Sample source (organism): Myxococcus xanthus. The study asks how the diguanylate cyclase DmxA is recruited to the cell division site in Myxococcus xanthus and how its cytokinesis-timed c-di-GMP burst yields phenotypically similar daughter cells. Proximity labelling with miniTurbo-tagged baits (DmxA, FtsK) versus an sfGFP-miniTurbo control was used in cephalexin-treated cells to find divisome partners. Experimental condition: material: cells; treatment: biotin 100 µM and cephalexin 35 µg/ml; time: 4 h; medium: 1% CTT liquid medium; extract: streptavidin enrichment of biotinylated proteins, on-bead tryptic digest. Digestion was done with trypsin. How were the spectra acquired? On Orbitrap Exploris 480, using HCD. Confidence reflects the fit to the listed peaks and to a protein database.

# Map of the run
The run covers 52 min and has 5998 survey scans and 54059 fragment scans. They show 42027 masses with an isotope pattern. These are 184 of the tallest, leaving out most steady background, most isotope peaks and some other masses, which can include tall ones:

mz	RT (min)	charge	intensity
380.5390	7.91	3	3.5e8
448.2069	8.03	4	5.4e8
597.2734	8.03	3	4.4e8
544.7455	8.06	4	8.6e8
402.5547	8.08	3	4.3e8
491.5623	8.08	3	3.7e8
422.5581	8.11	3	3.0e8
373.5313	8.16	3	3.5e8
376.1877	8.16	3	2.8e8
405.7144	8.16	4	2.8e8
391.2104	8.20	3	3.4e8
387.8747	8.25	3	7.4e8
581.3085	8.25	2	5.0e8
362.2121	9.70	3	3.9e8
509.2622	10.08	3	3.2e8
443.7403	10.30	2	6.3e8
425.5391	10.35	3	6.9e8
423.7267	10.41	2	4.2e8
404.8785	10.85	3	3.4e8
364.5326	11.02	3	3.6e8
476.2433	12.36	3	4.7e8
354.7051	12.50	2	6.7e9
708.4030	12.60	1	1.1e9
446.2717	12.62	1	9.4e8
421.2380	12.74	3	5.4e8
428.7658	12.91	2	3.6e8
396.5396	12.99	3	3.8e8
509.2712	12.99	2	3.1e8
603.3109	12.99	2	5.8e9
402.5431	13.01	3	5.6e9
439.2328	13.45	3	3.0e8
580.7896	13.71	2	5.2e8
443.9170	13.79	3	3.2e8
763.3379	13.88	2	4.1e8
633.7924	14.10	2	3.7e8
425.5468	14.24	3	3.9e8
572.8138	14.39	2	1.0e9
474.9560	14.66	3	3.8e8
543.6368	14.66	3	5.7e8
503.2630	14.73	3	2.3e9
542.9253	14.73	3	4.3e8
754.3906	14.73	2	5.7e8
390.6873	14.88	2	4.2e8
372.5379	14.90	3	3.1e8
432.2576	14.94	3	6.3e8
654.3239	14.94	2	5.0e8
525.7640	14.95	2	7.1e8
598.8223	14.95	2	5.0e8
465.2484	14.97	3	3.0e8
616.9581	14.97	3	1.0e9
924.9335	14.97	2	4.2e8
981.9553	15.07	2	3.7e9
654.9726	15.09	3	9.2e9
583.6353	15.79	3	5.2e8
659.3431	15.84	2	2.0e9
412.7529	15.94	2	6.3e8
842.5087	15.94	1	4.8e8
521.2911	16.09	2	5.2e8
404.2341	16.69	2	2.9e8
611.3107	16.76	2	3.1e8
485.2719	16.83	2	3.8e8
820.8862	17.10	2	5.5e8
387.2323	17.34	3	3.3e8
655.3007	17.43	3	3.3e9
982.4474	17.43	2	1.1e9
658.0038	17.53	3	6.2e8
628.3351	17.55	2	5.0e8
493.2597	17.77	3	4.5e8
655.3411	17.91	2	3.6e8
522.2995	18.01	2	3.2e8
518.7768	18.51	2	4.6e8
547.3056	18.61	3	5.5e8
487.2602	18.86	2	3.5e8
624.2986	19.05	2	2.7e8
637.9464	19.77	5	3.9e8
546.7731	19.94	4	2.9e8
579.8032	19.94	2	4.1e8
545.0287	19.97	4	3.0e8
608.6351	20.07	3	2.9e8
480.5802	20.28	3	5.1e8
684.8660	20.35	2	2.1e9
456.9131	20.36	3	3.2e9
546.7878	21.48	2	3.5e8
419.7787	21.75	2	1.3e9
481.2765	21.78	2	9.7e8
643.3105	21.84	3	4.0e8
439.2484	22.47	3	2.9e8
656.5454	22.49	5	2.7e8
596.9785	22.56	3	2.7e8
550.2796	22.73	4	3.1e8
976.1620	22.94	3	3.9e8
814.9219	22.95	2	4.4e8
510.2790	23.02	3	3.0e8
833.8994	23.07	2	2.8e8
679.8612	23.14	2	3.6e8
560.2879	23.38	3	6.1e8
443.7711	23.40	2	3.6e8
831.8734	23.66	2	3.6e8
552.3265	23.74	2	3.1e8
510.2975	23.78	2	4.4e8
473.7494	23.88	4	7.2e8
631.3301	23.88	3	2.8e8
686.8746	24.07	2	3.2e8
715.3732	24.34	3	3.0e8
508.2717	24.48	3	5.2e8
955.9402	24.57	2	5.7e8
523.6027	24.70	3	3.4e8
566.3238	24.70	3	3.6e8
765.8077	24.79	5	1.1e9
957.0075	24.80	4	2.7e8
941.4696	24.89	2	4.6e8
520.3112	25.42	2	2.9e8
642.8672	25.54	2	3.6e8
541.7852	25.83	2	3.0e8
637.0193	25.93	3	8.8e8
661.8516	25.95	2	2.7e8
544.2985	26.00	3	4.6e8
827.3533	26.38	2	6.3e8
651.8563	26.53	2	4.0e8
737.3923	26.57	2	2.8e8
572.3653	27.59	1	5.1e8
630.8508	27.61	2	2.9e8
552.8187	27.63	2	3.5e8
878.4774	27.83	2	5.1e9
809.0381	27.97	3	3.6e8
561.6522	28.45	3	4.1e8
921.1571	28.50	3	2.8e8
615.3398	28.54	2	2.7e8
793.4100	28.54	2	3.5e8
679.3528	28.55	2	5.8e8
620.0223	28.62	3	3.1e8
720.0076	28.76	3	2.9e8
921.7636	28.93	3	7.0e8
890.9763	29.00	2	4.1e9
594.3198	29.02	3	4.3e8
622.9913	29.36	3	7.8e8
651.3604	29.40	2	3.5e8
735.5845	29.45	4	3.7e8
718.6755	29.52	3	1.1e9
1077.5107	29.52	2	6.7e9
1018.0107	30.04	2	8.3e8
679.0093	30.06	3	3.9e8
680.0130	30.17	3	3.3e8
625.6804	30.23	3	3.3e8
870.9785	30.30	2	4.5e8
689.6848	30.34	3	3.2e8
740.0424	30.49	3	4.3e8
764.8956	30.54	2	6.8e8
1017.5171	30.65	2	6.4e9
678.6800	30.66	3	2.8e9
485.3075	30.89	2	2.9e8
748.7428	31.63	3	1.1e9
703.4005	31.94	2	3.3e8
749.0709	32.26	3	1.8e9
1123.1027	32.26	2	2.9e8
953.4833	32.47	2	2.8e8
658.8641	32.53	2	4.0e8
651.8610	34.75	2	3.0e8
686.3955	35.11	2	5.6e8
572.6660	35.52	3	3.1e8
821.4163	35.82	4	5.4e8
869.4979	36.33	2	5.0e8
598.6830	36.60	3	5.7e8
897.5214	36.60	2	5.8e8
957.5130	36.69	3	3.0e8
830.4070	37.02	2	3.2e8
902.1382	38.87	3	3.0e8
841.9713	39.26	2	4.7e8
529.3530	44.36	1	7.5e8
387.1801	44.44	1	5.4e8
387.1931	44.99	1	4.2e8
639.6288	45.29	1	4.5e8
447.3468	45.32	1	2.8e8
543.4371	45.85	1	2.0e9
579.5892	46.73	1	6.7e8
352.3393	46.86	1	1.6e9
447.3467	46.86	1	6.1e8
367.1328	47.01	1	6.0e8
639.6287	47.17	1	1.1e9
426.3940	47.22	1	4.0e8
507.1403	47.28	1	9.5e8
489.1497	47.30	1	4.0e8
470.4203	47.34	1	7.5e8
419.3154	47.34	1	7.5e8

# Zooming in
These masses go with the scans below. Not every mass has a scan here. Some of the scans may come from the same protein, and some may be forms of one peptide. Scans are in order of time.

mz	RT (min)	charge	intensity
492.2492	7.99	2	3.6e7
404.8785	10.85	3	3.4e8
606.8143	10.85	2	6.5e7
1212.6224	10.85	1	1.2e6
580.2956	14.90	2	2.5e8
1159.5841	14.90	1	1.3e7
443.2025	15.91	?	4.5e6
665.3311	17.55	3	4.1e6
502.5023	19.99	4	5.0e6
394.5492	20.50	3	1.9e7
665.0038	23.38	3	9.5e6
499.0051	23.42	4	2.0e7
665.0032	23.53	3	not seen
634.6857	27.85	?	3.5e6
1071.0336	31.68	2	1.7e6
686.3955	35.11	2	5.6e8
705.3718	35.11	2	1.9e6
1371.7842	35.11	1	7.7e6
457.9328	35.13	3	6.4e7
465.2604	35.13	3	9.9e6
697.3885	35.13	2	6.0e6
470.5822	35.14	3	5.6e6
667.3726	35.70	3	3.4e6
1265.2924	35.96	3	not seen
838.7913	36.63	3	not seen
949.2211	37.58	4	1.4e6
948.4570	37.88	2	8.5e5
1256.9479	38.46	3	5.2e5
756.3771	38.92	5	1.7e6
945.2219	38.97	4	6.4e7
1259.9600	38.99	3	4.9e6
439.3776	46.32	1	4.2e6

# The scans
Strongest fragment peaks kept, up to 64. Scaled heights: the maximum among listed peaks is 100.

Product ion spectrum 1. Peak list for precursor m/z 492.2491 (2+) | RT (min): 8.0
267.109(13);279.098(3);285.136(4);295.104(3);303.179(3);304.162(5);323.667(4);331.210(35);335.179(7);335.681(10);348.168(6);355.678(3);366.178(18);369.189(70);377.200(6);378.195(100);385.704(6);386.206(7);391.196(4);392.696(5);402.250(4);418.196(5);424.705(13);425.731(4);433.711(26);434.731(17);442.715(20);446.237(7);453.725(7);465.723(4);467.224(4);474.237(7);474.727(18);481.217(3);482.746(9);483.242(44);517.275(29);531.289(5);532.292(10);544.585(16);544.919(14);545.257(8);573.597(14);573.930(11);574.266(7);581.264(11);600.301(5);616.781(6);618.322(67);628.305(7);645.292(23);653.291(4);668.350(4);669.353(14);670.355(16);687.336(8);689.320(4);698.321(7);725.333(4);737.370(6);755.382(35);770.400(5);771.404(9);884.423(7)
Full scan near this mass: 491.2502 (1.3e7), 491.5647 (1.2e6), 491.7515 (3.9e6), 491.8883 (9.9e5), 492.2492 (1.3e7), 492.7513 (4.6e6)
Labelled peaks: [(331.210, "y3 +GVR"), (446.237, "y4 +D"), (517.275, "y5 +A"), (618.322, "y6 +T"), (755.382, "y7 +H"), (378.195, "y7^2"), (884.423, "y8 +E"), (442.715, "y8^2"), (366.178, "b3 +VEH"), (467.224, "b4 +T"), (653.291, "b6 +AD"), (737.370, "y7-H2O"), (369.189, "y7-H2O^2"), (433.711, "y8-H2O^2"), (348.168, "b3-H2O"), (483.242, "parent-H2O^2"), (267.109, "internal EH")]
Candidate peptides:
  VEHTADGVR: 99%
Further peaks fit a co-eluting peptide: NPTHEVAGR (2+, m/z 490.75): y3 303.179, y4 402.250, y5 531.289, y6 668.350

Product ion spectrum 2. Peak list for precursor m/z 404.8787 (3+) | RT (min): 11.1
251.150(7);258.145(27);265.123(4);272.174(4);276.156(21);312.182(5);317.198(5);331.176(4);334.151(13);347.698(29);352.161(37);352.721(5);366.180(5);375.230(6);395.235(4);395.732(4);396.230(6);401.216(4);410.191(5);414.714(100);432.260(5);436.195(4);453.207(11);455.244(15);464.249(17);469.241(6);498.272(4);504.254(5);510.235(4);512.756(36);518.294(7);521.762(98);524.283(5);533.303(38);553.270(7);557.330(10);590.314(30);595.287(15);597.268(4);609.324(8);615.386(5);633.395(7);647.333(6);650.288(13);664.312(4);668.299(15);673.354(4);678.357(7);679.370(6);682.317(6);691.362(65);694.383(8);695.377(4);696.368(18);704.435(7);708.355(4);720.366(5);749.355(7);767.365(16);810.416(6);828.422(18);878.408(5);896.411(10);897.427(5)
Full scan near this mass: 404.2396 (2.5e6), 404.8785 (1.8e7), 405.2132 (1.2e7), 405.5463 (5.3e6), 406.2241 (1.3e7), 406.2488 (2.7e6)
Labelled peaks: [(276.156, "y2 +EK"), (590.314, "y6"), (691.362, "y7 +T"), (828.422, "y8 +H"), (414.714, "y8^2"), (464.249, "y9^2 +V"), (521.762, "y10^2 +D"), (767.365, "b8"), (469.241, "b10^2 +AV"), (673.354, "y7-H2O"), (810.416, "y8-H2O"), (455.244, "y9-H2O^2"), (512.756, "y10-H2O^2"), (504.254, "b5-H2O"), (749.355, "b8-H2O"), (258.145, "a3"), (352.161, "internal DVH"), (453.207, "internal DVHT")]
Candidate peptides:
  GIDVHTGSAVEK: 99%

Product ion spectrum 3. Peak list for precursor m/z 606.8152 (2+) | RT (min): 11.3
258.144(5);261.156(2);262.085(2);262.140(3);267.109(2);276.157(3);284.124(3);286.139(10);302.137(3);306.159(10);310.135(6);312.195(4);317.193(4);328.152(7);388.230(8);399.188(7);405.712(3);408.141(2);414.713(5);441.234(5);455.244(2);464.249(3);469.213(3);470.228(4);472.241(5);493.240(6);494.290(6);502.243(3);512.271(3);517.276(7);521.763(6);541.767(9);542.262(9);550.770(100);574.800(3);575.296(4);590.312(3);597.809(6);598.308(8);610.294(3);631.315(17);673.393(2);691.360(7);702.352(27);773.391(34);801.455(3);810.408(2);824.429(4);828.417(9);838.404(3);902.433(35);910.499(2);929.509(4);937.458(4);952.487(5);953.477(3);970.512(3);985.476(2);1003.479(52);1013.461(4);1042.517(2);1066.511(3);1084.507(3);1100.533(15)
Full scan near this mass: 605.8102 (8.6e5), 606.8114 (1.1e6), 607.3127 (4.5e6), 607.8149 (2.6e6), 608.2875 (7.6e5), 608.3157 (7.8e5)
The same neutral mass as scan 2, in a different charge state and at about the same time. Shared peaks include that scan's y2, y6, y7, y8, y8^2, y9^2 and y10^2.
Labelled peaks: [(276.157, "y2 +EK"), (590.312, "y6"), (691.360, "y7 +T"), (828.417, "y8 +H"), (414.713, "y8^2"), (464.249, "y9^2 +V"), (1042.517, "y10 +D"), (521.763, "y10^2"), (286.139, "b3 +GID"), (838.404, "b9"), (937.458, "b10 +V"), (1066.511, "b11 +E"), (810.408, "y8-H2O"), (405.712, "y8-H2O^2"), (455.244, "y9-H2O^2"), (258.144, "a3"), (597.809, "parent-H2O^2"), (598.308, "parent-NH3^2")]
Candidate peptides:
  GIDVHTGSAVEK: 99%
Further peaks fit a co-eluting peptide: IPTEAANEAAAR (2+, m/z 607.31): y3 317.193, y4 388.230, b4 441.234, b5 512.271, y6 631.315, y7 702.352, y8 773.391, y9 902.433, y10 1003.479, y11 1100.533

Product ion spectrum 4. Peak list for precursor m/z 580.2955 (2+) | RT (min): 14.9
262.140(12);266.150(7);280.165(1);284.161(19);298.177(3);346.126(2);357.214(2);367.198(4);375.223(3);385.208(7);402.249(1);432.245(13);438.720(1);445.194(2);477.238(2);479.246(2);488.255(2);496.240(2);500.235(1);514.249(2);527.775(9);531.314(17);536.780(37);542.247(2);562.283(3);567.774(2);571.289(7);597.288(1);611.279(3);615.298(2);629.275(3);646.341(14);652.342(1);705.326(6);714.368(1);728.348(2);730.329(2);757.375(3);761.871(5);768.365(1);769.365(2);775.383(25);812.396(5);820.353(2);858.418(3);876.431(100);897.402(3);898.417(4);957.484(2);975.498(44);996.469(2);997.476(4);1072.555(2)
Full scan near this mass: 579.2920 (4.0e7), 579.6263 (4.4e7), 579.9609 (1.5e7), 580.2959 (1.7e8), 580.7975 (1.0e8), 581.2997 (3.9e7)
Labelled peaks: [(262.140, "y2 +DK"), (375.223, "y3 +L"), (432.245, "y4 +G"), (531.314, "y5 +V"), (646.341, "y6 +D"), (775.383, "y7 +E"), (876.431, "y8 +T"), (438.720, "y8^2"), (975.498, "y9 +V"), (488.255, "y9^2"), (1072.555, "y10 +P"), (536.780, "y10^2"), (284.161, "b3 +SPV"), (385.208, "b4 +T"), (514.249, "b5 +E"), (629.275, "b6 +D"), (728.348, "b7 +V"), (357.214, "y3-H2O"), (757.375, "y7-H2O"), (858.418, "y8-H2O"), (957.484, "y9-H2O"), (479.246, "y9-H2O^2"), (527.775, "y10-H2O^2"), (266.150, "b3-H2O"), (367.198, "b4-H2O"), (496.240, "b5-H2O"), (571.289, "parent-H2O^2"), (280.165, "internal PVT-H2O"), (298.177, "internal PVT"), (346.126, "internal TED"), (445.194, "internal VTED"), (542.247, "internal PVTED")]
Candidate peptides:
  SPVTEDVGLDK: 99%

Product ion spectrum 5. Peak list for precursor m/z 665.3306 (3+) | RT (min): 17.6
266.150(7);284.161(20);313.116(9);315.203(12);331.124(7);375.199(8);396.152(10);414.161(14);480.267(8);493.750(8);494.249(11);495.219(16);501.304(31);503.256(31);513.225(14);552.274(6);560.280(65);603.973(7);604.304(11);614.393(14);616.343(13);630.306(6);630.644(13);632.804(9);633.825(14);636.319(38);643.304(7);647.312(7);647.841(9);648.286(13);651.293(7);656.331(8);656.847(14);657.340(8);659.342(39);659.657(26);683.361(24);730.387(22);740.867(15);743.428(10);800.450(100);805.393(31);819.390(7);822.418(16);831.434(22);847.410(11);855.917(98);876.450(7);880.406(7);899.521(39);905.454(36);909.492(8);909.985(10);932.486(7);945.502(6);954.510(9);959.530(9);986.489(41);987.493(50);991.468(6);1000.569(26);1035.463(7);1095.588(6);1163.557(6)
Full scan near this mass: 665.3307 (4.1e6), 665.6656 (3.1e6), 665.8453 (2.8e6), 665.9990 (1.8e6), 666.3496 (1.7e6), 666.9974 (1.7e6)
Against scan 4, the neutral mass is about 834.39 Da heavier. Recurring here: that scan's b3. Shifted by that mass, divided by the ion's charge: scan 4's y8^2 to 855.917 (y15^2 here), y9^2 to 905.454 (y16^2 here).
Labelled peaks: [(375.199, "y3 +AER"), (503.256, "y4 +Q"), (616.343, "y5 +I"), (730.387, "y6 +N"), (831.434, "y7 +T"), (959.530, "y8 +K"), (480.267, "y8^2"), (633.825, "y11^2 +GLD[Cation:Na]"), (683.361, "y12^2 +V"), (740.867, "y13^2 +D"), (805.393, "y14^2 +E"), (855.917, "y15^2 +T"), (905.454, "y16^2 +V"), (603.973, "y16^3"), (636.319, "y17^3 +P"), (284.161, "b3 +SPV"), (1035.463, "b10"), (1163.557, "b11 +K"), (632.804, "b12^2 +T"), (847.410, "y15-NH3^2"), (266.150, "b3-H2O"), (659.657, "parent-NH3^3"), (604.304, "y16^3 isotope")]
Candidate peptides:
  SPVTEDVGLDKTNIQAER with a sodium ion in place of a proton (+21.982 Da) (unlocalised): 90%

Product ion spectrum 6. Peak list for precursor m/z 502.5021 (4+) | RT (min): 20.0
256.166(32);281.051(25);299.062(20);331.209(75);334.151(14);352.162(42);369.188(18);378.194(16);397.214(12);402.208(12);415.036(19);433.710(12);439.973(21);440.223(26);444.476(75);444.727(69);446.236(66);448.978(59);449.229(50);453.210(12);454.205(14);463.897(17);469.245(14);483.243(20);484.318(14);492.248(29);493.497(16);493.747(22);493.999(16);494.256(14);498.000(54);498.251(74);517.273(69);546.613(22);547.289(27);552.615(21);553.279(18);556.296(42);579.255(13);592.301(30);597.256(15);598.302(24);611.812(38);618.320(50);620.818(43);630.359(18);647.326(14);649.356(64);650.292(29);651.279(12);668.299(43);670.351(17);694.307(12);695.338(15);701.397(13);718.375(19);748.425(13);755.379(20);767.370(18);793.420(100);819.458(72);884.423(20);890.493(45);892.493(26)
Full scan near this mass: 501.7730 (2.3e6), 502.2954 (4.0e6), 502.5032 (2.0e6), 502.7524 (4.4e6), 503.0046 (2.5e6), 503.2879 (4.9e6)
Compared with scan 1, the neutral mass is about 1023.50 Da heavier. The peaks in common include that scan's y3, y4, y5, y6, y7, y7^2 and y8.
Labelled peaks: [(331.209, "y3 +GVR"), (446.236, "y4 +D"), (517.273, "y5 +A"), (618.320, "y6 +T"), (755.379, "y7 +H"), (378.194, "y7^2"), (884.423, "y8 +E"), (492.248, "y9^2 +V"), (556.296, "y10^2 +K"), (620.818, "y11^2 +E"), (670.351, "y12^2 +V"), (552.615, "y16^3"), (598.302, "y17^3 +H"), (448.978, "y17^4"), (352.162, "b3 +DVH"), (453.210, "b4 +T"), (668.299, "b7 +GSA"), (767.370, "b8 +V"), (695.338, "b13^2"), (463.897, "b13^3"), (369.188, "y7-H2O^2"), (433.710, "y8-H2O^2"), (483.243, "y9-H2O^2"), (547.289, "y10-H2O^2"), (611.812, "y11-H2O^2"), (334.151, "b3-H2O"), (579.255, "b6-H2O"), (650.292, "b7-H2O"), (498.000, "parent-H2O^4"), (498.251, "parent-NH3^4"), (449.229, "y17^4 isotope")]
Candidate peptides:
  DVHTGSAVEKVEHTADGVR: 99%

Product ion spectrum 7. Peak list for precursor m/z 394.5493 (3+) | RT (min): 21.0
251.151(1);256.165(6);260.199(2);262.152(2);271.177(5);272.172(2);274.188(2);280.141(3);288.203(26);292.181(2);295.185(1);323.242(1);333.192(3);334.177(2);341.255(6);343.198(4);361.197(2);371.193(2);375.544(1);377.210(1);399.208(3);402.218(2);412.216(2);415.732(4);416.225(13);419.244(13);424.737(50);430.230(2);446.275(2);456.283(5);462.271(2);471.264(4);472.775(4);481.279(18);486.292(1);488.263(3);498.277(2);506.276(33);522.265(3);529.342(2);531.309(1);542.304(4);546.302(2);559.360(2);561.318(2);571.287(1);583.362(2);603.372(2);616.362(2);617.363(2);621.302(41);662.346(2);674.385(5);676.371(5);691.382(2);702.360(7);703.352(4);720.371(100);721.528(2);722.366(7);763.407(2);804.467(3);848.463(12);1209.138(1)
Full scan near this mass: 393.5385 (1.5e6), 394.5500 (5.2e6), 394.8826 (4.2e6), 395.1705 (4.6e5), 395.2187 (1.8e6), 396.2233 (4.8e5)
Labelled peaks: [(288.203, "y2 +LR"), (419.244, "y3 +M"), (506.276, "y4 +S"), (621.302, "y5 +D"), (720.371, "y6 +V"), (848.463, "y7 +K"), (424.737, "y7^2"), (481.279, "y8^2 +I"), (375.544, "y9^3 +Y"), (334.177, "b3 +GYI"), (462.271, "b4 +K"), (676.371, "b6 +VD"), (271.177, "y2-NH3"), (402.218, "y3-NH3"), (488.263, "y4-H2O"), (702.360, "y6-H2O"), (415.732, "y7-H2O^2"), (416.225, "y7-NH3^2"), (272.172, "b5-H2O^2"), (341.255, "internal IKV"), (343.198, "internal KVD"), (430.230, "internal KVDS"), (456.283, "internal IKVD")]
Candidate peptides:
  GYIKVDSMLR: 99%

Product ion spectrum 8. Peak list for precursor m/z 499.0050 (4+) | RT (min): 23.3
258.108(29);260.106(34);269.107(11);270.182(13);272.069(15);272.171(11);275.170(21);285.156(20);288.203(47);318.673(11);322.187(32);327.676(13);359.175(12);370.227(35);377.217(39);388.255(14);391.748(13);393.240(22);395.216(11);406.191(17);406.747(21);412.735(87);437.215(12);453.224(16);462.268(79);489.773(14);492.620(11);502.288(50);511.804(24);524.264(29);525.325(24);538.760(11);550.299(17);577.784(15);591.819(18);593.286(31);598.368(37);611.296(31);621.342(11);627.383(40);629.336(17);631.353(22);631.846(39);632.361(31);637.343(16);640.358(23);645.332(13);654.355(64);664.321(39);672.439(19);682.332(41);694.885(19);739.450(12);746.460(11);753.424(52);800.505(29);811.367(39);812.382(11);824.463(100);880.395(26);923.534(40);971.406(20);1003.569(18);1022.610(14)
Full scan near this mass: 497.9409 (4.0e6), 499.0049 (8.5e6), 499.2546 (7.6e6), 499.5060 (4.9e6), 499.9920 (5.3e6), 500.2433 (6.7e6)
Labelled peaks: [(275.170, "y3 +AGK"), (388.255, "y4 +I"), (654.355, "y6 +EH"), (753.424, "y7 +V"), (377.217, "y7^2"), (824.463, "y8 +A"), (412.735, "y8^2"), (923.534, "y9 +V"), (462.268, "y9^2"), (1022.610, "y10 +V"), (511.804, "y10^2"), (591.819, "y11^2 +C[Carbamidomethyl]"), (322.187, "b3 +LAH"), (453.224, "b4 +M"), (524.264, "b5 +A"), (611.296, "b6 +S"), (682.332, "b7 +A"), (811.367, "b8 +E"), (406.191, "b8^2"), (971.406, "b9 +C[Carbamidomethyl]"), (318.673, "y6-H2O^2"), (593.286, "b6-H2O"), (664.321, "b7-H2O"), (260.106, "internal C[Carbamidomethyl]V"), (269.107, "internal HM"), (270.182, "internal VVA"), (359.175, "internal C[Carbamidomethyl]VV"), (437.215, "internal AVEH")]
Candidate peptides:
  LAHMASAEC[Carbamidomethyl]VVAVEHIAGK: 99%

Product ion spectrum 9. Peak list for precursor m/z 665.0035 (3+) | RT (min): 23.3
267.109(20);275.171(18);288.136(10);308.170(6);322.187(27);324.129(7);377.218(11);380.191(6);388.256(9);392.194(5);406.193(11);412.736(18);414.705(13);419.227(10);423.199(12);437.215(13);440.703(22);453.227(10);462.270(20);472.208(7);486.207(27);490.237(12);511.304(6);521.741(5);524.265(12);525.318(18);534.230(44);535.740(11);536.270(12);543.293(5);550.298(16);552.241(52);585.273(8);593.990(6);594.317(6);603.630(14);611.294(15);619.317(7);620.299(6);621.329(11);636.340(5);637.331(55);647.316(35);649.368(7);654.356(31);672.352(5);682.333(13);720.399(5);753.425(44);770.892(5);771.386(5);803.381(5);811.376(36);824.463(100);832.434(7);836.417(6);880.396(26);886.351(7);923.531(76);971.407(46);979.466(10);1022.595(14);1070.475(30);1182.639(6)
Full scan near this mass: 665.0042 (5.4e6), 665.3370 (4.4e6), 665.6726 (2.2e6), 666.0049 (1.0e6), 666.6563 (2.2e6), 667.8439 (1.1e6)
The same neutral mass as scan 8, at another charge and at about the same time. The peaks in common include that scan's y6, y7, y7^2, y8, y8^2, y9, y9^2 and y10.
Labelled peaks: [(275.171, "y3 +AGK"), (388.256, "y4 +I"), (525.318, "y5 +H"), (654.356, "y6 +E"), (753.425, "y7 +V"), (377.218, "y7^2"), (824.463, "y8 +A"), (412.736, "y8^2"), (923.531, "y9 +V"), (462.270, "y9^2"), (1022.595, "y10 +V"), (1182.639, "y11 +C[Carbamidomethyl]"), (770.892, "y15^2"), (836.417, "y16^2 +M"), (603.630, "y17^3 +H"), (322.187, "b3 +LAH"), (453.227, "b4 +M"), (524.265, "b5 +A"), (611.294, "b6 +S"), (682.333, "b7 +A"), (811.376, "b8 +E"), (406.193, "b8^2"), (971.407, "b9 +C[Carbamidomethyl]"), (486.207, "b9^2"), (1070.475, "b10 +V"), (535.740, "b10^2"), (585.273, "b11^2 +V"), (803.381, "b15^2"), (636.340, "y6-H2O"), (637.331, "y6-NH3"), (267.109, "internal EH"), (380.191, "internal EHI"), (437.215, "internal AVEH"), (771.386, "y15^2 isotope")]
Candidate peptides:
  LAHMASAEC[Carbamidomethyl]VVAVEHIAGK: 99%

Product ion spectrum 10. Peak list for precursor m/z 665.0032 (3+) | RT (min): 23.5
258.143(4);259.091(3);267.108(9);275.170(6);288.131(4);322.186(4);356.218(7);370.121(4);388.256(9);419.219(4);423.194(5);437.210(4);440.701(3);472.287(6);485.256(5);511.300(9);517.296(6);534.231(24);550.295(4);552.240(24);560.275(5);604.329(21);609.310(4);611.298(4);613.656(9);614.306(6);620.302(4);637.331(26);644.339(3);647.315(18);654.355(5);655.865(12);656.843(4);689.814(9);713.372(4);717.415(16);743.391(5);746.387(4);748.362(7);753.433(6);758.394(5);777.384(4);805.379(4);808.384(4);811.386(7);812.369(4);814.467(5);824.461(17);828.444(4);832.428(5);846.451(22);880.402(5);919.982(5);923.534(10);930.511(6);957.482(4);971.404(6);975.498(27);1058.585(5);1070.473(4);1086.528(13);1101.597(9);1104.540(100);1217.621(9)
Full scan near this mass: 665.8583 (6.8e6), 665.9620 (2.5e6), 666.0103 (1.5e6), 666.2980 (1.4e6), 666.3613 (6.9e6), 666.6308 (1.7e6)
The same precursor as scan 9 and at about the same time. Shared peaks include scan 9's b9, b10, y3, y4, y6, y7, y8 and y9.
Labelled peaks: [(275.170, "y3 +AGK"), (388.256, "y4 +I"), (654.355, "y6 +EH"), (753.433, "y7 +V"), (824.461, "y8 +A"), (923.534, "y9 +V"), (322.186, "b3 +LAH"), (611.298, "b6 +MAS"), (811.386, "b8 +AE"), (971.404, "b9 +C[Carbamidomethyl]"), (1070.473, "b10 +V"), (258.143, "y3-NH3"), (637.331, "y6-NH3")]
Candidate peptides:
  LAHMASAEC[Carbamidomethyl]VVAVEHIAGK: 99%

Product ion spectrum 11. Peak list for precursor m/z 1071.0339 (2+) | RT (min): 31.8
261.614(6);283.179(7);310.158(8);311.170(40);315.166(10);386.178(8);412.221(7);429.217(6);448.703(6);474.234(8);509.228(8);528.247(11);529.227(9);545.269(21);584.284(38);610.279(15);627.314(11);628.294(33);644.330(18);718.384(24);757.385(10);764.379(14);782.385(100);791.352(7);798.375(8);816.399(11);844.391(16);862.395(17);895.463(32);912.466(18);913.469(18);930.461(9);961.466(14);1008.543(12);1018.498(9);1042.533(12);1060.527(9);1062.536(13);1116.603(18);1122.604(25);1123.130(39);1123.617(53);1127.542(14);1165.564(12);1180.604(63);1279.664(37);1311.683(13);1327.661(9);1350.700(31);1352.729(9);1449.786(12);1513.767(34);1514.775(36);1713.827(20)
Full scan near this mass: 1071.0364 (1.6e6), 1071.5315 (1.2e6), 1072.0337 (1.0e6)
Labelled peaks: [(584.284, "y5"), (782.385, "y7 +PT"), (895.463, "y8 +I"), (1008.543, "y9 +I"), (1180.604, "y11 +GD"), (1279.664, "y12 +V"), (1350.700, "y13 +A"), (1513.767, "y14 +Y"), (757.385, "y14^2"), (912.466, "y17^2 +PNV"), (529.227, "b5"), (628.294, "b6 +V"), (791.352, "b7 +Y"), (862.395, "b8 +A"), (961.466, "b9 +V"), (1018.498, "b10 +G"), (718.384, "y7-CH4SO"), (764.379, "y7-H2O"), (1116.603, "y11-CH4SO"), (610.279, "b6-H2O"), (844.391, "b8-H2O"), (1062.536, "parent-NH3^2"), (311.170, "internal PNV"), (429.217, "internal PM[Oxidation]LA"), (474.234, "internal PNVY"), (545.269, "internal PNVYA"), (627.314, "internal PTPM[Oxidation]LA"), (1514.775, "y14 isotope")]
Candidate peptides:
  TSEPNVYAVGDIIPTPM[Oxidation]LAH: 95%

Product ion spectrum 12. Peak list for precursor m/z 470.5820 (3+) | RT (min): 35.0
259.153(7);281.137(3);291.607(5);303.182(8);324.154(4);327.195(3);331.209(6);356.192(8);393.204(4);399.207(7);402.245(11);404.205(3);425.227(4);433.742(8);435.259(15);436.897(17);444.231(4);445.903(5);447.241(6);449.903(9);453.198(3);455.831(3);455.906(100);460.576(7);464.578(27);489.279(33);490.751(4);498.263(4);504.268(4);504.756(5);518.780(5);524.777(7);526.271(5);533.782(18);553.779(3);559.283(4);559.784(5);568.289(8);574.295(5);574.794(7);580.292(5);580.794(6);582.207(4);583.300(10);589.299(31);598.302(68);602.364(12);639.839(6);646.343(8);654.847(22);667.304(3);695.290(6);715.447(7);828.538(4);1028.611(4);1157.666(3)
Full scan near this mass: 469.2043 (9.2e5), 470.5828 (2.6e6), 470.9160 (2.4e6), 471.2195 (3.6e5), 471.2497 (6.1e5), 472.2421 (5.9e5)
Labelled peaks: [(331.209, "y3 +VGR"), (402.245, "y4 +A"), (489.279, "y5 +S"), (602.364, "y6 +L"), (715.447, "y7 +L"), (828.538, "y8 +I"), (498.263, "y9^2 +E[Cation:Ca]"), (533.782, "y10^2 +A"), (356.192, "y10^3"), (598.302, "y11^2 +E"), (399.207, "y11^3"), (654.847, "y12^2 +L"), (436.897, "y12^3"), (582.207, "b5"), (695.290, "b6 +I"), (524.777, "y10-H2O^2"), (589.299, "y11-H2O^2"), (464.578, "parent-H2O^3")]
Candidate peptides:
  TLEAEILLSAVGR + a calcium ion in place of two protons (+37.947 Da) (site open): 90%

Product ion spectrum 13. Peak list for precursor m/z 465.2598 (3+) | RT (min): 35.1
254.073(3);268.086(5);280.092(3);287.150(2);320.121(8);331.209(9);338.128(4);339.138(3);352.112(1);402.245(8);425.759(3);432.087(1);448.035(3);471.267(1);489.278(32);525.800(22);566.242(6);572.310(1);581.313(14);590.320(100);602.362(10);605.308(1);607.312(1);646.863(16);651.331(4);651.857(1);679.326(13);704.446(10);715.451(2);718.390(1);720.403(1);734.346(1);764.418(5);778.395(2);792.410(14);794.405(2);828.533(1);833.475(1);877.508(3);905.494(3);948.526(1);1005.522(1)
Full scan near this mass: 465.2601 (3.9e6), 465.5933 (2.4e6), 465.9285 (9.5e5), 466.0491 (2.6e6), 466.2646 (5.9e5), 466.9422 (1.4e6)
Against scan 12, this peptide measures about 15.97 Da lighter. Recurring here: that scan's y3, y4, y5, y6, y7 and y8. Shifted by that mass, divided by the ion's charge: that scan's b5 to 566.242, b6 to 679.326, y10^2 to 525.800, y11^2 to 590.320, y12^2 to 646.863.
Labelled peaks: [(331.209, "y3 +VGR"), (402.245, "y4 +A"), (489.278, "y5 +S"), (602.362, "y6 +L"), (715.451, "y7 +L"), (828.533, "y8 +I"), (525.800, "y10^2 +AE[Cation:Na]"), (590.320, "y11^2 +E"), (646.863, "y12^2 +L"), (566.242, "b5"), (679.326, "b6 +I"), (792.410, "b7 +L"), (905.494, "b8 +L"), (471.267, "y5-H2O"), (581.313, "y11-H2O^2"), (651.331, "a6"), (764.418, "a7"), (352.112, "internal EAE[Cation:Na]")]
Candidate peptides:
  TLEAEILLSAVGR, carrying a sodium ion in place of a proton (+21.982 Da) at an undetermined site: 90%

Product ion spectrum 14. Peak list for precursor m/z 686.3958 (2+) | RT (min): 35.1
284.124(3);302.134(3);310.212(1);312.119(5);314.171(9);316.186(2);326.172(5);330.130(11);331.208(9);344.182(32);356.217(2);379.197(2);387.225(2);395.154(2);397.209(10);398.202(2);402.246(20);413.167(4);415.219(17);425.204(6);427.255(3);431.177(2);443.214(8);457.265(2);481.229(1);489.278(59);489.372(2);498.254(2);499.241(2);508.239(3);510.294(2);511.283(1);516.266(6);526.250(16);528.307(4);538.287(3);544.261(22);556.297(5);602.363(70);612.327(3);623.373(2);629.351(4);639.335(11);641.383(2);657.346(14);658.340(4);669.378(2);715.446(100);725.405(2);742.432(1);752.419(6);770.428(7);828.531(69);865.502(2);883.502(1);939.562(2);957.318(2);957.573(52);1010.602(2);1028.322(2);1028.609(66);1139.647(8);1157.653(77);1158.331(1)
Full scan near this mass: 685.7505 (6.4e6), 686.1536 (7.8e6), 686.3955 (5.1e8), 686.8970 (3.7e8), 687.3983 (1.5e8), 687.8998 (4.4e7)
Against scan 13, this peptide measures about 21.98 Da lighter. Shared peaks include scan 13's y3, y4, y5, y6, y7 and y8. Moved by the same mass: that scan's b5 to 544.261, b6 to 657.346, b7 to 770.428.
Labelled peaks: [(331.208, "y3 +VGR"), (402.246, "y4 +A"), (489.278, "y5 +S"), (602.363, "y6 +L"), (715.446, "y7 +L"), (828.531, "y8 +I"), (957.573, "y9 +E"), (1028.609, "y10 +A"), (1157.653, "y11 +E"), (344.182, "b3 +TLE"), (415.219, "b4 +A"), (544.261, "b5 +E"), (657.346, "b6 +I"), (770.428, "b7 +L"), (939.562, "y9-H2O"), (1010.602, "y10-H2O"), (1139.647, "y11-H2O"), (326.172, "b3-H2O"), (397.209, "b4-H2O"), (526.250, "b5-H2O"), (639.335, "b6-H2O"), (752.419, "b7-H2O"), (865.502, "b8-H2O"), (316.186, "a3"), (387.225, "a4"), (516.266, "a5"), (629.351, "a6"), (742.432, "a7"), (312.119, "internal EAE-H2O"), (314.171, "internal LEA"), (330.130, "internal EAE"), (356.217, "internal EIL"), (427.255, "internal AEIL"), (443.214, "internal LEAE")]
Candidate peptides:
  TLEAEILLSAVGR: 99%

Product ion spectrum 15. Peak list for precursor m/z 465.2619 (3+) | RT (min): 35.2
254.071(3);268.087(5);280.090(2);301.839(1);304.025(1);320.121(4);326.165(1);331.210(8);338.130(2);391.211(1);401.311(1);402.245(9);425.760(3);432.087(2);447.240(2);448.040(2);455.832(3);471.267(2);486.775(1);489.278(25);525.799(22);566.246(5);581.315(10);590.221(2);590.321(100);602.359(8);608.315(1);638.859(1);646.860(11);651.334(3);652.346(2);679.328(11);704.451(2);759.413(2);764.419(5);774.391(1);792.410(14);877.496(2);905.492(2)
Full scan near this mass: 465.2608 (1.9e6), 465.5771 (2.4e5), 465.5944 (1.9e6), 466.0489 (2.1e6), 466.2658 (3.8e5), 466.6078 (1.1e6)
Same precursor as scan 13 and at about the same time. Recurring here: that scan's b8, y3, y4, y5, y6, y10^2, y11^2 and y12^2.
Labelled peaks: [(331.210, "y3 +VGR"), (402.245, "y4 +A"), (489.278, "y5 +S"), (602.359, "y6 +L"), (525.799, "y10^2"), (590.321, "y11^2 +E"), (646.860, "y12^2 +L"), (566.246, "b5"), (679.328, "b6 +I"), (792.410, "b7 +L"), (905.492, "b8 +L"), (471.267, "y5-H2O"), (581.315, "y11-H2O^2"), (651.334, "a6"), (764.419, "a7"), (877.496, "a8")]
Candidate peptides:
  TLEAEILLSAVGR and a sodium ion in place of a proton (+21.982 Da), position not fixed by the fragments: 90%

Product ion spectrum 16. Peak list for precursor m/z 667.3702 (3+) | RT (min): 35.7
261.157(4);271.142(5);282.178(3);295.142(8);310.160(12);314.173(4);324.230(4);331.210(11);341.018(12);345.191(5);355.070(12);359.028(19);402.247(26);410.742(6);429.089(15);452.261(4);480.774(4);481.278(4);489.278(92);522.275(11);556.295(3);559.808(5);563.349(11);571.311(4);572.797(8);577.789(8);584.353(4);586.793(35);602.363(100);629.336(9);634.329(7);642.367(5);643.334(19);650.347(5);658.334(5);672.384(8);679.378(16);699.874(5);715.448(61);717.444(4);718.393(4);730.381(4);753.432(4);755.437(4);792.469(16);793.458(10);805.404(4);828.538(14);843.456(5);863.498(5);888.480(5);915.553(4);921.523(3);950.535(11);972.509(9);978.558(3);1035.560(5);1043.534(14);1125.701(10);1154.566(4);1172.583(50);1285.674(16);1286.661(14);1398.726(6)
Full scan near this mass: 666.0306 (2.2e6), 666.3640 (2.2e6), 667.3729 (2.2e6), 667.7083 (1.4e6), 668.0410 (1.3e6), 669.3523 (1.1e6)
Compared with scan 14, the neutral mass is about 628.31 Da heavier. Recurring here: that scan's y3, y4, y5, y6, y7 and y8. Moved by the same mass: that scan's b3 to 972.509 (b9 here), b4 to 1043.534 (b10 here), b5 to 1172.583 (b11 here), b6 to 1285.674 (b12 here), b7 to 1398.726 (b13 here).
Labelled peaks: [(331.210, "y3 +VGR"), (402.247, "y4 +A"), (489.278, "y5 +S"), (602.363, "y6 +L"), (715.448, "y7 +L"), (828.538, "y8 +I"), (271.142, "b3 +VGN"), (629.336, "b6 +ETK"), (730.381, "b7 +T"), (843.456, "b8 +L"), (972.509, "b9 +E"), (1043.534, "b10 +A"), (522.275, "b10^2"), (1172.583, "b11 +E"), (586.793, "b11^2"), (1285.674, "b12 +I"), (643.334, "b12^2"), (1398.726, "b13 +L"), (699.874, "b13^2"), (584.353, "y6-H2O"), (792.469, "y15-NH3^2"), (1154.566, "b11-H2O"), (577.789, "b11-H2O^2"), (634.329, "b12-H2O^2"), (314.173, "internal LEA")]
Candidate peptides:
  VGNETKTLEAEILLSAVGR: 99%

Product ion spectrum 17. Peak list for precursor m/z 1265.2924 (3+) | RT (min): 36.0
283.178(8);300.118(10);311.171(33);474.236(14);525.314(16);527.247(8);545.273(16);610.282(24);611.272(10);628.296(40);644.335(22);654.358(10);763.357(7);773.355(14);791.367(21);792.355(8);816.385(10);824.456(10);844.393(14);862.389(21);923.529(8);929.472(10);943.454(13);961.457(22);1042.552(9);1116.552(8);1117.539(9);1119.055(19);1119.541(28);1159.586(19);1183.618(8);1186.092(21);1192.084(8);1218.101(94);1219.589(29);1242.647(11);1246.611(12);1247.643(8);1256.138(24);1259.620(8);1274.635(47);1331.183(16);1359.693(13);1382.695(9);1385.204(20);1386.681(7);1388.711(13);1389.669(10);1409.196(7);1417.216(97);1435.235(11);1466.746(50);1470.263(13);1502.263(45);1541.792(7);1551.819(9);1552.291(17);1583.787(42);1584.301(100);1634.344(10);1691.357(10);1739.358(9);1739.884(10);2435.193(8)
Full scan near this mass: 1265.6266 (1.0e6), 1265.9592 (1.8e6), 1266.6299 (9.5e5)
Relative to scan 11, the neutral mass is about 1652.80 Da heavier. Shared peaks include that scan's b6, b7, b8 and b9. Moved by the same mass, divided by the ion's charge: that scan's y7 to 2435.193 (y23 here), y14^2 to 1583.787 (y30^2 here).
Labelled peaks: [(525.314, "y5"), (654.358, "y6 +E"), (824.456, "y8 +AV"), (923.529, "y9 +V"), (1382.695, "y13"), (1119.055, "y21^2"), (2435.193, "y23 +PT"), (1218.101, "y23^2"), (1274.635, "y24^2 +I"), (1331.183, "y25^2 +I"), (1388.711, "y26^2 +D"), (1417.216, "y27^2 +G"), (1466.746, "y28^2 +V"), (1502.263, "y29^2 +A"), (1583.787, "y30^2 +Y"), (1159.586, "y33^3 +PNV"), (628.296, "b6"), (791.367, "b7 +Y"), (862.389, "b8 +A"), (961.457, "b9 +V"), (1246.611, "b12 +GDI"), (1359.693, "b13 +I"), (1242.647, "y24-CH4SO^2"), (1385.204, "y27-CH4SO^2"), (1470.263, "y29-CH4SO^2"), (300.118, "b3-H2O"), (610.282, "b6-H2O"), (611.272, "b6-NH3"), (773.355, "b7-H2O"), (844.393, "b8-H2O"), (943.454, "b9-H2O"), (1259.620, "parent-NH3^3"), (311.171, "internal PNV"), (474.236, "internal PNVY"), (545.273, "internal PNVYA"), (1584.301, "y30^2 isotope")]
Candidate peptides:
  TSEPNVYAVGDIIPTPMLAHM[Oxidation]ASAEC[Carbamidomethyl]VVAVEHIAGK: 50%
  TSEPNVYAVGDIIPTPM[Oxidation]LAHMASAEC[Carbamidomethyl]VVAVEHIAGK: 40%
Too few site-determining ions to place the modification firmly.

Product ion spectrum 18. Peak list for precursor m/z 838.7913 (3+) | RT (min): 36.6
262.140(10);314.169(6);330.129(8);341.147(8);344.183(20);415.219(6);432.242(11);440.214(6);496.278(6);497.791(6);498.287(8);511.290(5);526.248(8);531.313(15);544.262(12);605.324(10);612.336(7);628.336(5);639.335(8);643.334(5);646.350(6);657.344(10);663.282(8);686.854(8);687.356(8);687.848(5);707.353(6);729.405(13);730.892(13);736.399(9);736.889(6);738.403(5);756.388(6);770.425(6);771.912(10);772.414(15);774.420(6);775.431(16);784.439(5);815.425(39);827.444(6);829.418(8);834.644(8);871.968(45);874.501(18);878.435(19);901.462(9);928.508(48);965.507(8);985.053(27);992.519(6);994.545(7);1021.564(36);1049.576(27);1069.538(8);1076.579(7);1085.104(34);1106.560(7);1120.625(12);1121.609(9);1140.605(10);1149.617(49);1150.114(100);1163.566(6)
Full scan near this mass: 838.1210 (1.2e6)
Labelled peaks: [(262.140, "y2 +DK"), (432.242, "y4 +GL"), (531.313, "y5 +V"), (646.350, "y6 +D"), (686.854, "y13^2"), (736.399, "y14^2 +V"), (771.912, "y15^2 +A"), (815.425, "y16^2 +S"), (871.968, "y17^2 +L"), (928.508, "y18^2 +L"), (985.053, "y19^2 +I"), (1049.576, "y20^2 +E"), (1085.104, "y21^2 +A"), (1149.617, "y22^2 +E"), (344.183, "b3 +TLE"), (415.219, "b4 +A"), (544.262, "b5 +E"), (657.344, "b6 +I"), (770.425, "b7 +L"), (628.336, "y6-H2O"), (1076.579, "y21-NH3^2"), (1140.605, "y22-H2O^2"), (526.248, "b5-H2O"), (639.335, "b6-H2O"), (314.169, "internal LEA"), (330.129, "internal EAE"), (687.356, "y13^2 isotope"), (772.414, "y15^2 isotope"), (1150.114, "y22^2 isotope")]
Candidate peptides:
  TLEAEILLSAVGRSPVTEDVGLDK as its M+2 isotope: 99%

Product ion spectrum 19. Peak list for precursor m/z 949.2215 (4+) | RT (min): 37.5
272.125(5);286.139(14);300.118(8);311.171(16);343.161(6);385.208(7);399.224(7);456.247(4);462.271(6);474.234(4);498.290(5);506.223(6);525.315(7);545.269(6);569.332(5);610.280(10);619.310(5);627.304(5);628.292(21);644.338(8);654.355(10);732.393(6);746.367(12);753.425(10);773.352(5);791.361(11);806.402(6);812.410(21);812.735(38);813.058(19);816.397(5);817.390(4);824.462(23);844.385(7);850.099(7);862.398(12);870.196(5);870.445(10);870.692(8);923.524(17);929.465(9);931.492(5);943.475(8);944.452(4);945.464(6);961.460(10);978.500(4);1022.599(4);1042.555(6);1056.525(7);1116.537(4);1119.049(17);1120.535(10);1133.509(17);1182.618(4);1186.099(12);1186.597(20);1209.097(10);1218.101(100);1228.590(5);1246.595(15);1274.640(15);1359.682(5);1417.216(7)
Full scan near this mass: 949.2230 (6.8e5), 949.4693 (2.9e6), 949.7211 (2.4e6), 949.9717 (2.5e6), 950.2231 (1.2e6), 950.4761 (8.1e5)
Against scan 11, this peptide measures about 1652.80 Da heavier. The peaks in common include scan 11's b6, b7, b8 and b9.
Labelled peaks: [(525.315, "y5"), (654.355, "y6 +E"), (753.425, "y7 +V"), (824.462, "y8 +A"), (923.524, "y9 +V"), (462.271, "y9^2"), (1022.599, "y10 +V"), (1182.618, "y11 +C[Carbamidomethyl]"), (1119.049, "y21^2"), (746.367, "y21^3"), (1218.101, "y23^2 +PT"), (812.410, "y23^3"), (1274.640, "y24^2 +I"), (850.099, "y24^3"), (1417.216, "y27^2 +GDI"), (628.292, "b6"), (791.361, "b7 +Y"), (862.398, "b8 +A"), (961.460, "b9 +V"), (1133.509, "b11 +GD"), (1246.595, "b12 +I"), (1359.682, "b13 +I"), (1186.099, "y23-CH4SO^2"), (1209.097, "y23-H2O^2"), (300.118, "b3-H2O"), (610.280, "b6-H2O"), (773.352, "b7-H2O"), (844.385, "b8-H2O"), (944.452, "b9-NH3"), (1228.590, "b12-H2O"), (272.125, "internal VGD"), (286.139, "internal GDI"), (311.171, "internal PNV"), (343.161, "internal AVGD"), (385.208, "internal VGDI"), (399.224, "internal GDII"), (474.234, "internal PNVY"), (545.269, "internal PNVYA"), (644.338, "internal PNVYAV"), (1186.597, "y23-CH4SO^2 isotope")]
Candidate peptides:
  TSEPNVYAVGDIIPTPMLAHM[Oxidation]ASAEC[Carbamidomethyl]VVAVEHIAGK: 55%
  TSEPNVYAVGDIIPTPM[Oxidation]LAHMASAEC[Carbamidomethyl]VVAVEHIAGK: 35%
Too few site-determining ions to place the modification firmly.

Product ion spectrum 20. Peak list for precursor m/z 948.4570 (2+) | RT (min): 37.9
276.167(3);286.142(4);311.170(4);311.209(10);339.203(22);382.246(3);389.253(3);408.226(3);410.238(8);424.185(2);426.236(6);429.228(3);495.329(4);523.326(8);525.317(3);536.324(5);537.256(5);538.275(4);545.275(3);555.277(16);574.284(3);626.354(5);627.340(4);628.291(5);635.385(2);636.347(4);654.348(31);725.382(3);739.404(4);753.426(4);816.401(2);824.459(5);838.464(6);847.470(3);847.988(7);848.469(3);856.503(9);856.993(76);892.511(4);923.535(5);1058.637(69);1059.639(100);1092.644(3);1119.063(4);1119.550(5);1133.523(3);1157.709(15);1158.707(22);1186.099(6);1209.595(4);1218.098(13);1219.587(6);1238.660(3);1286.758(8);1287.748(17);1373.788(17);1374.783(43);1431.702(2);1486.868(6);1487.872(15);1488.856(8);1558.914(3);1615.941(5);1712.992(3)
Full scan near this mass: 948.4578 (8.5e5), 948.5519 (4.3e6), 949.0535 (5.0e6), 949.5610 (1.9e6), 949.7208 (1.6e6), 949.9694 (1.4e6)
Compared with scan 10, the neutral mass is about 97.09 Da lighter. Shared peaks include scan 10's y6, y7, y8 and y9.
Labelled peaks: [(525.317, "y5"), (654.348, "y6 +E"), (753.426, "y7 +V"), (824.459, "y8 +A"), (923.535, "y9 +V"), (636.347, "y6-H2O")]
Candidate peptides:
  AHM[Oxidation]ASAEC[Carbamidomethyl]VVAVEHIAGK: 65%
  something else: 35%

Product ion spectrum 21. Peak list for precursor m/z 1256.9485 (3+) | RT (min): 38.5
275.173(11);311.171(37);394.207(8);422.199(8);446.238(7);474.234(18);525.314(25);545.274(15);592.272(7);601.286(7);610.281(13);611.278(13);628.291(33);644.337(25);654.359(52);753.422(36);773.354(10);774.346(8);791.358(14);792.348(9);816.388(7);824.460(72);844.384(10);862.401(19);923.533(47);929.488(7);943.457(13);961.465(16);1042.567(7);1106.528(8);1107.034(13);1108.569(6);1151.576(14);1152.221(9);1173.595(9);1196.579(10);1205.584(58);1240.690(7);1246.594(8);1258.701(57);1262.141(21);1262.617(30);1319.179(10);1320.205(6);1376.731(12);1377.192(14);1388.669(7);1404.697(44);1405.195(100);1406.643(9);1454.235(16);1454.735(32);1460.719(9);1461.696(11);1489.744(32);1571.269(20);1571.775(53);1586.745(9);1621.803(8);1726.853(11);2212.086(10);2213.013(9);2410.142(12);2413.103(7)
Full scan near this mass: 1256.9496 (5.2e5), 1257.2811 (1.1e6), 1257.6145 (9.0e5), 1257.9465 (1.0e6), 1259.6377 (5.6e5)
Labelled peaks: [(275.173, "y3 +AGK"), (525.314, "y5 +HI"), (654.359, "y6 +E"), (753.422, "y7 +V"), (824.460, "y8 +A"), (923.533, "y9 +V"), (1173.595, "y11 +C[Trioxidation]V"), (1460.719, "y14 +SAE"), (2212.086, "y21"), (1106.528, "y21^2"), (2410.142, "y23 +PT"), (1205.584, "y23^2"), (1262.141, "y24^2 +I"), (1404.697, "y27^2 +GDI"), (1454.235, "y28^2 +V"), (1489.744, "y29^2 +A"), (1571.269, "y30^2 +Y"), (628.291, "b6"), (791.358, "b7 +Y"), (862.401, "b8 +A"), (961.465, "b9 +V"), (1246.594, "b12 +GDI"), (1196.579, "y23-H2O^2"), (610.281, "b6-H2O"), (611.278, "b6-NH3"), (773.354, "b7-H2O"), (774.346, "b7-NH3"), (844.384, "b8-H2O"), (943.457, "b9-H2O"), (311.171, "internal PNV"), (474.234, "internal PNVY"), (545.274, "internal PNVYA"), (644.337, "internal PNVYAV"), (1107.034, "y21^2 isotope"), (1405.195, "y27^2 isotope"), (1454.735, "y28^2 isotope"), (1571.775, "y30^2 isotope")]
Candidate peptides:
  TSEPNVYAVGDIIPTPMLAHMASAEC[Trioxidation]VVAVEHIAGK: 40%
  something else: 60%

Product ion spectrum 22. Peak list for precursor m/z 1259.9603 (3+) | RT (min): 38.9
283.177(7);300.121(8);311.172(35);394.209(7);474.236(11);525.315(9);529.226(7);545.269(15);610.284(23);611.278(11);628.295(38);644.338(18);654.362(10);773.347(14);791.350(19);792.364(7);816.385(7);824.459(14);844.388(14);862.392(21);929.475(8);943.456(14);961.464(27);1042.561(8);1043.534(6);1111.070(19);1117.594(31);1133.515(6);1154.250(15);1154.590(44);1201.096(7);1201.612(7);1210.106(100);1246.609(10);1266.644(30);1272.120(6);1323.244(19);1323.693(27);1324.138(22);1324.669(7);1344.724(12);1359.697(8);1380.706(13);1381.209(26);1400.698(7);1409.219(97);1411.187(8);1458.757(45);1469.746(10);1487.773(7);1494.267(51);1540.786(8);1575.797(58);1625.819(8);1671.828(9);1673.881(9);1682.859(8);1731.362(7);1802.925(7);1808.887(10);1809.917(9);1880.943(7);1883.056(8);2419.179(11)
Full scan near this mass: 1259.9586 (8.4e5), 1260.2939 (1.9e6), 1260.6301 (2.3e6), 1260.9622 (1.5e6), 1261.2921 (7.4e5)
Against scan 9, the neutral mass is about 1784.87 Da heavier. Shared peaks include that scan's y5, y6 and y8.
Labelled peaks: [(525.315, "y5"), (654.362, "y6 +E"), (824.459, "y8 +AV"), (1469.746, "y14"), (1540.786, "y15 +A"), (1671.828, "y16 +M"), (1808.887, "y17 +H"), (1111.070, "y21^2"), (2419.179, "y23 +PT"), (1210.106, "y23^2"), (1266.644, "y24^2 +I"), (1380.706, "y26^2 +DI"), (1409.219, "y27^2 +G"), (1458.757, "y28^2 +V"), (1494.267, "y29^2 +A"), (1575.797, "y30^2 +Y"), (1154.250, "y33^3 +PNV"), (529.226, "b5"), (628.295, "b6 +V"), (791.350, "b7 +Y"), (862.392, "b8 +A"), (961.464, "b9 +V"), (1133.515, "b11 +GD"), (1246.609, "b12 +I"), (1359.697, "b13 +I"), (1201.096, "y23-H2O^2"), (1400.698, "y27-NH3^2"), (300.121, "b3-H2O"), (610.284, "b6-H2O"), (611.278, "b6-NH3"), (773.347, "b7-H2O"), (844.388, "b8-H2O"), (943.456, "b9-H2O"), (1880.943, "b18-H2O"), (311.172, "internal PNV"), (474.236, "internal PNVY"), (644.338, "internal PNVYAV"), (1154.590, "y33^3 isotope"), (1381.209, "y26^2 isotope")]
Candidate peptides:
  TSEPNVYAVGDIIPTPMLAHMASAEC[Carbamidomethyl]VVAVEHIAGK: 90%

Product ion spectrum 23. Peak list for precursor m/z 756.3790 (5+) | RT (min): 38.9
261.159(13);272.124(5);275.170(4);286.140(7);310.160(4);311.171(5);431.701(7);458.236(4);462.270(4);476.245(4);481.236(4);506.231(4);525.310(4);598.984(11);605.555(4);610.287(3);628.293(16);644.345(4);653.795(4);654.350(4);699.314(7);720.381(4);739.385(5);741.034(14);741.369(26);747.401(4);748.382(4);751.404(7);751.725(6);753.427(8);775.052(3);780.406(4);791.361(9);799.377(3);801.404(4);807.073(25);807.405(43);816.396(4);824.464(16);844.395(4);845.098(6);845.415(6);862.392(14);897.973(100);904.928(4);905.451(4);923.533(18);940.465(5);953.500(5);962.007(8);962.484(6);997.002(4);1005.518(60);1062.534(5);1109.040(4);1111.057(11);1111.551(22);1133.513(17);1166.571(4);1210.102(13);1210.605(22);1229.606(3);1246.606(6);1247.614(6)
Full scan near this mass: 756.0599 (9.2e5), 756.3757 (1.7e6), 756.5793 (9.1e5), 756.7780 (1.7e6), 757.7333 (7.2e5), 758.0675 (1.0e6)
Same neutral mass as scan 22, at another charge and at about the same time. Shared peaks include scan 22's b8, b11, b12, y5, y6, y8, y21^2 and y23^2.
Labelled peaks: [(275.170, "y3 +AGK"), (525.310, "y5 +HI"), (654.350, "y6 +E"), (753.427, "y7 +V"), (824.464, "y8 +A"), (923.533, "y9 +V"), (462.270, "y9^2"), (904.928, "y17^2"), (940.465, "y18^2 +A"), (997.002, "y19^2 +L"), (1062.534, "y20^2 +M"), (1111.057, "y21^2 +P"), (741.034, "y21^3"), (1210.102, "y23^2 +PT"), (807.073, "y23^3"), (628.293, "b6"), (791.361, "b7 +Y"), (862.392, "b8 +A"), (1133.513, "b11 +VGD"), (1246.606, "b12 +I"), (610.287, "b6-H2O"), (844.395, "b8-H2O"), (272.124, "internal VGD"), (286.140, "internal GDI"), (311.171, "internal PNV"), (644.345, "internal PNVYAV"), (741.369, "y21^3 isotope"), (807.405, "y23^3 isotope"), (1111.551, "y21^2 isotope"), (1210.605, "y23^2 isotope"), (1247.614, "b12 isotope")]
Candidate peptides:
  TSEPNVYAVGDIIPTPMLAHMASAEC[Carbamidomethyl]VVAVEHIAGK: 90%

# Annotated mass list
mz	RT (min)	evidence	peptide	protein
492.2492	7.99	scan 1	VEHTADGVR	lpdA
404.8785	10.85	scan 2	GIDVHTGSAVEK	lpdA
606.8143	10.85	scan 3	GIDVHTGSAVEK	lpdA
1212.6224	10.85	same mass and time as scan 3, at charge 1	GIDVHTGSAVEK	lpdA
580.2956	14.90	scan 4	SPVTEDVGLDK	lpdA
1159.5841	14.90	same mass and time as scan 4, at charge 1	SPVTEDVGLDK	lpdA
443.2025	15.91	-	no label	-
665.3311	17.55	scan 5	SPVTEDVGLDKTNIQAER plus a sodium ion in place of a proton (+21.982 Da), site not determined	lpdA
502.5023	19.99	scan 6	DVHTGSAVEKVEHTADGVR	lpdA
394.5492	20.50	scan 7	GYIKVDSMLR	lpdA
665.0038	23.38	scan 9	LAHMASAEC[Carbamidomethyl]VVAVEHIAGK	lpdA
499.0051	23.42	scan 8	LAHMASAEC[Carbamidomethyl]VVAVEHIAGK	lpdA
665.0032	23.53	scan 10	LAHMASAEC[Carbamidomethyl]VVAVEHIAGK	lpdA
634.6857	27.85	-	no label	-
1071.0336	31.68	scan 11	TSEPNVYAVGDIIPTPM[Oxidation]LAH	lpdA
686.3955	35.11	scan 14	TLEAEILLSAVGR	lpdA
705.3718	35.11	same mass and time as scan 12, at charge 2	TLEAEILLSAVGR plus a calcium ion in place of two protons (+37.947 Da), site not determined	lpdA
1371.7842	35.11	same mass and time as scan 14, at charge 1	TLEAEILLSAVGR	lpdA
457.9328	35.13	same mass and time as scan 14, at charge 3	TLEAEILLSAVGR	lpdA
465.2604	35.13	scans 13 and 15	TLEAEILLSAVGR + a sodium ion in place of a proton (+21.982 Da) (site open)	lpdA
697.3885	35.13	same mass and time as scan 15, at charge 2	TLEAEILLSAVGR with a sodium ion in place of a proton (+21.982 Da); the site is not settled	lpdA
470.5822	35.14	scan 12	TLEAEILLSAVGR plus a calcium ion in place of two protons (+37.947 Da), site not determined	lpdA
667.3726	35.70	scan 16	VGNETKTLEAEILLSAVGR	lpdA
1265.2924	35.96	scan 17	TSEPNVYAVGDIIPTPMLAHM[Oxidation]ASAEC[Carbamidomethyl]VVAVEHIAGK (site uncertain)	lpdA
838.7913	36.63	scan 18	TLEAEILLSAVGRSPVTEDVGLDK as its M+2 isotope	lpdA
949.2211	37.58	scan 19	TSEPNVYAVGDIIPTPMLAHM[Oxidation]ASAEC[Carbamidomethyl]VVAVEHIAGK (site uncertain)	lpdA
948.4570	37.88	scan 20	AHM[Oxidation]ASAEC[Carbamidomethyl]VVAVEHIAGK (uncertain)	lpdA, if the peptide is right
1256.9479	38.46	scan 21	TSEPNVYAVGDIIPTPMLAHMASAEC[Trioxidation]VVAVEHIAGK (only a guess)	lpdA, if the peptide is right
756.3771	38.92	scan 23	TSEPNVYAVGDIIPTPMLAHMASAEC[Carbamidomethyl]VVAVEHIAGK	lpdA
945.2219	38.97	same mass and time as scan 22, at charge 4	TSEPNVYAVGDIIPTPMLAHMASAEC[Carbamidomethyl]VVAVEHIAGK	lpdA
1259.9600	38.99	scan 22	TSEPNVYAVGDIIPTPMLAHMASAEC[Carbamidomethyl]VVAVEHIAGK	lpdA
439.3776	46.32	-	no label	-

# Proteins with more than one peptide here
- Scans 1, 2, 3, 4, 5, 6, 7, 8, 9, 10, 11, 12, 13, 14, 15, 16, 17, 18, 19, 22 and 23: 12 peptides of Dihydrolipoyl dehydrogenase (lpdA, Q1D4M9). These scans cover residues 229-249 and 254-336 of its 465 residues. Scans 20 and 21 may belong here too.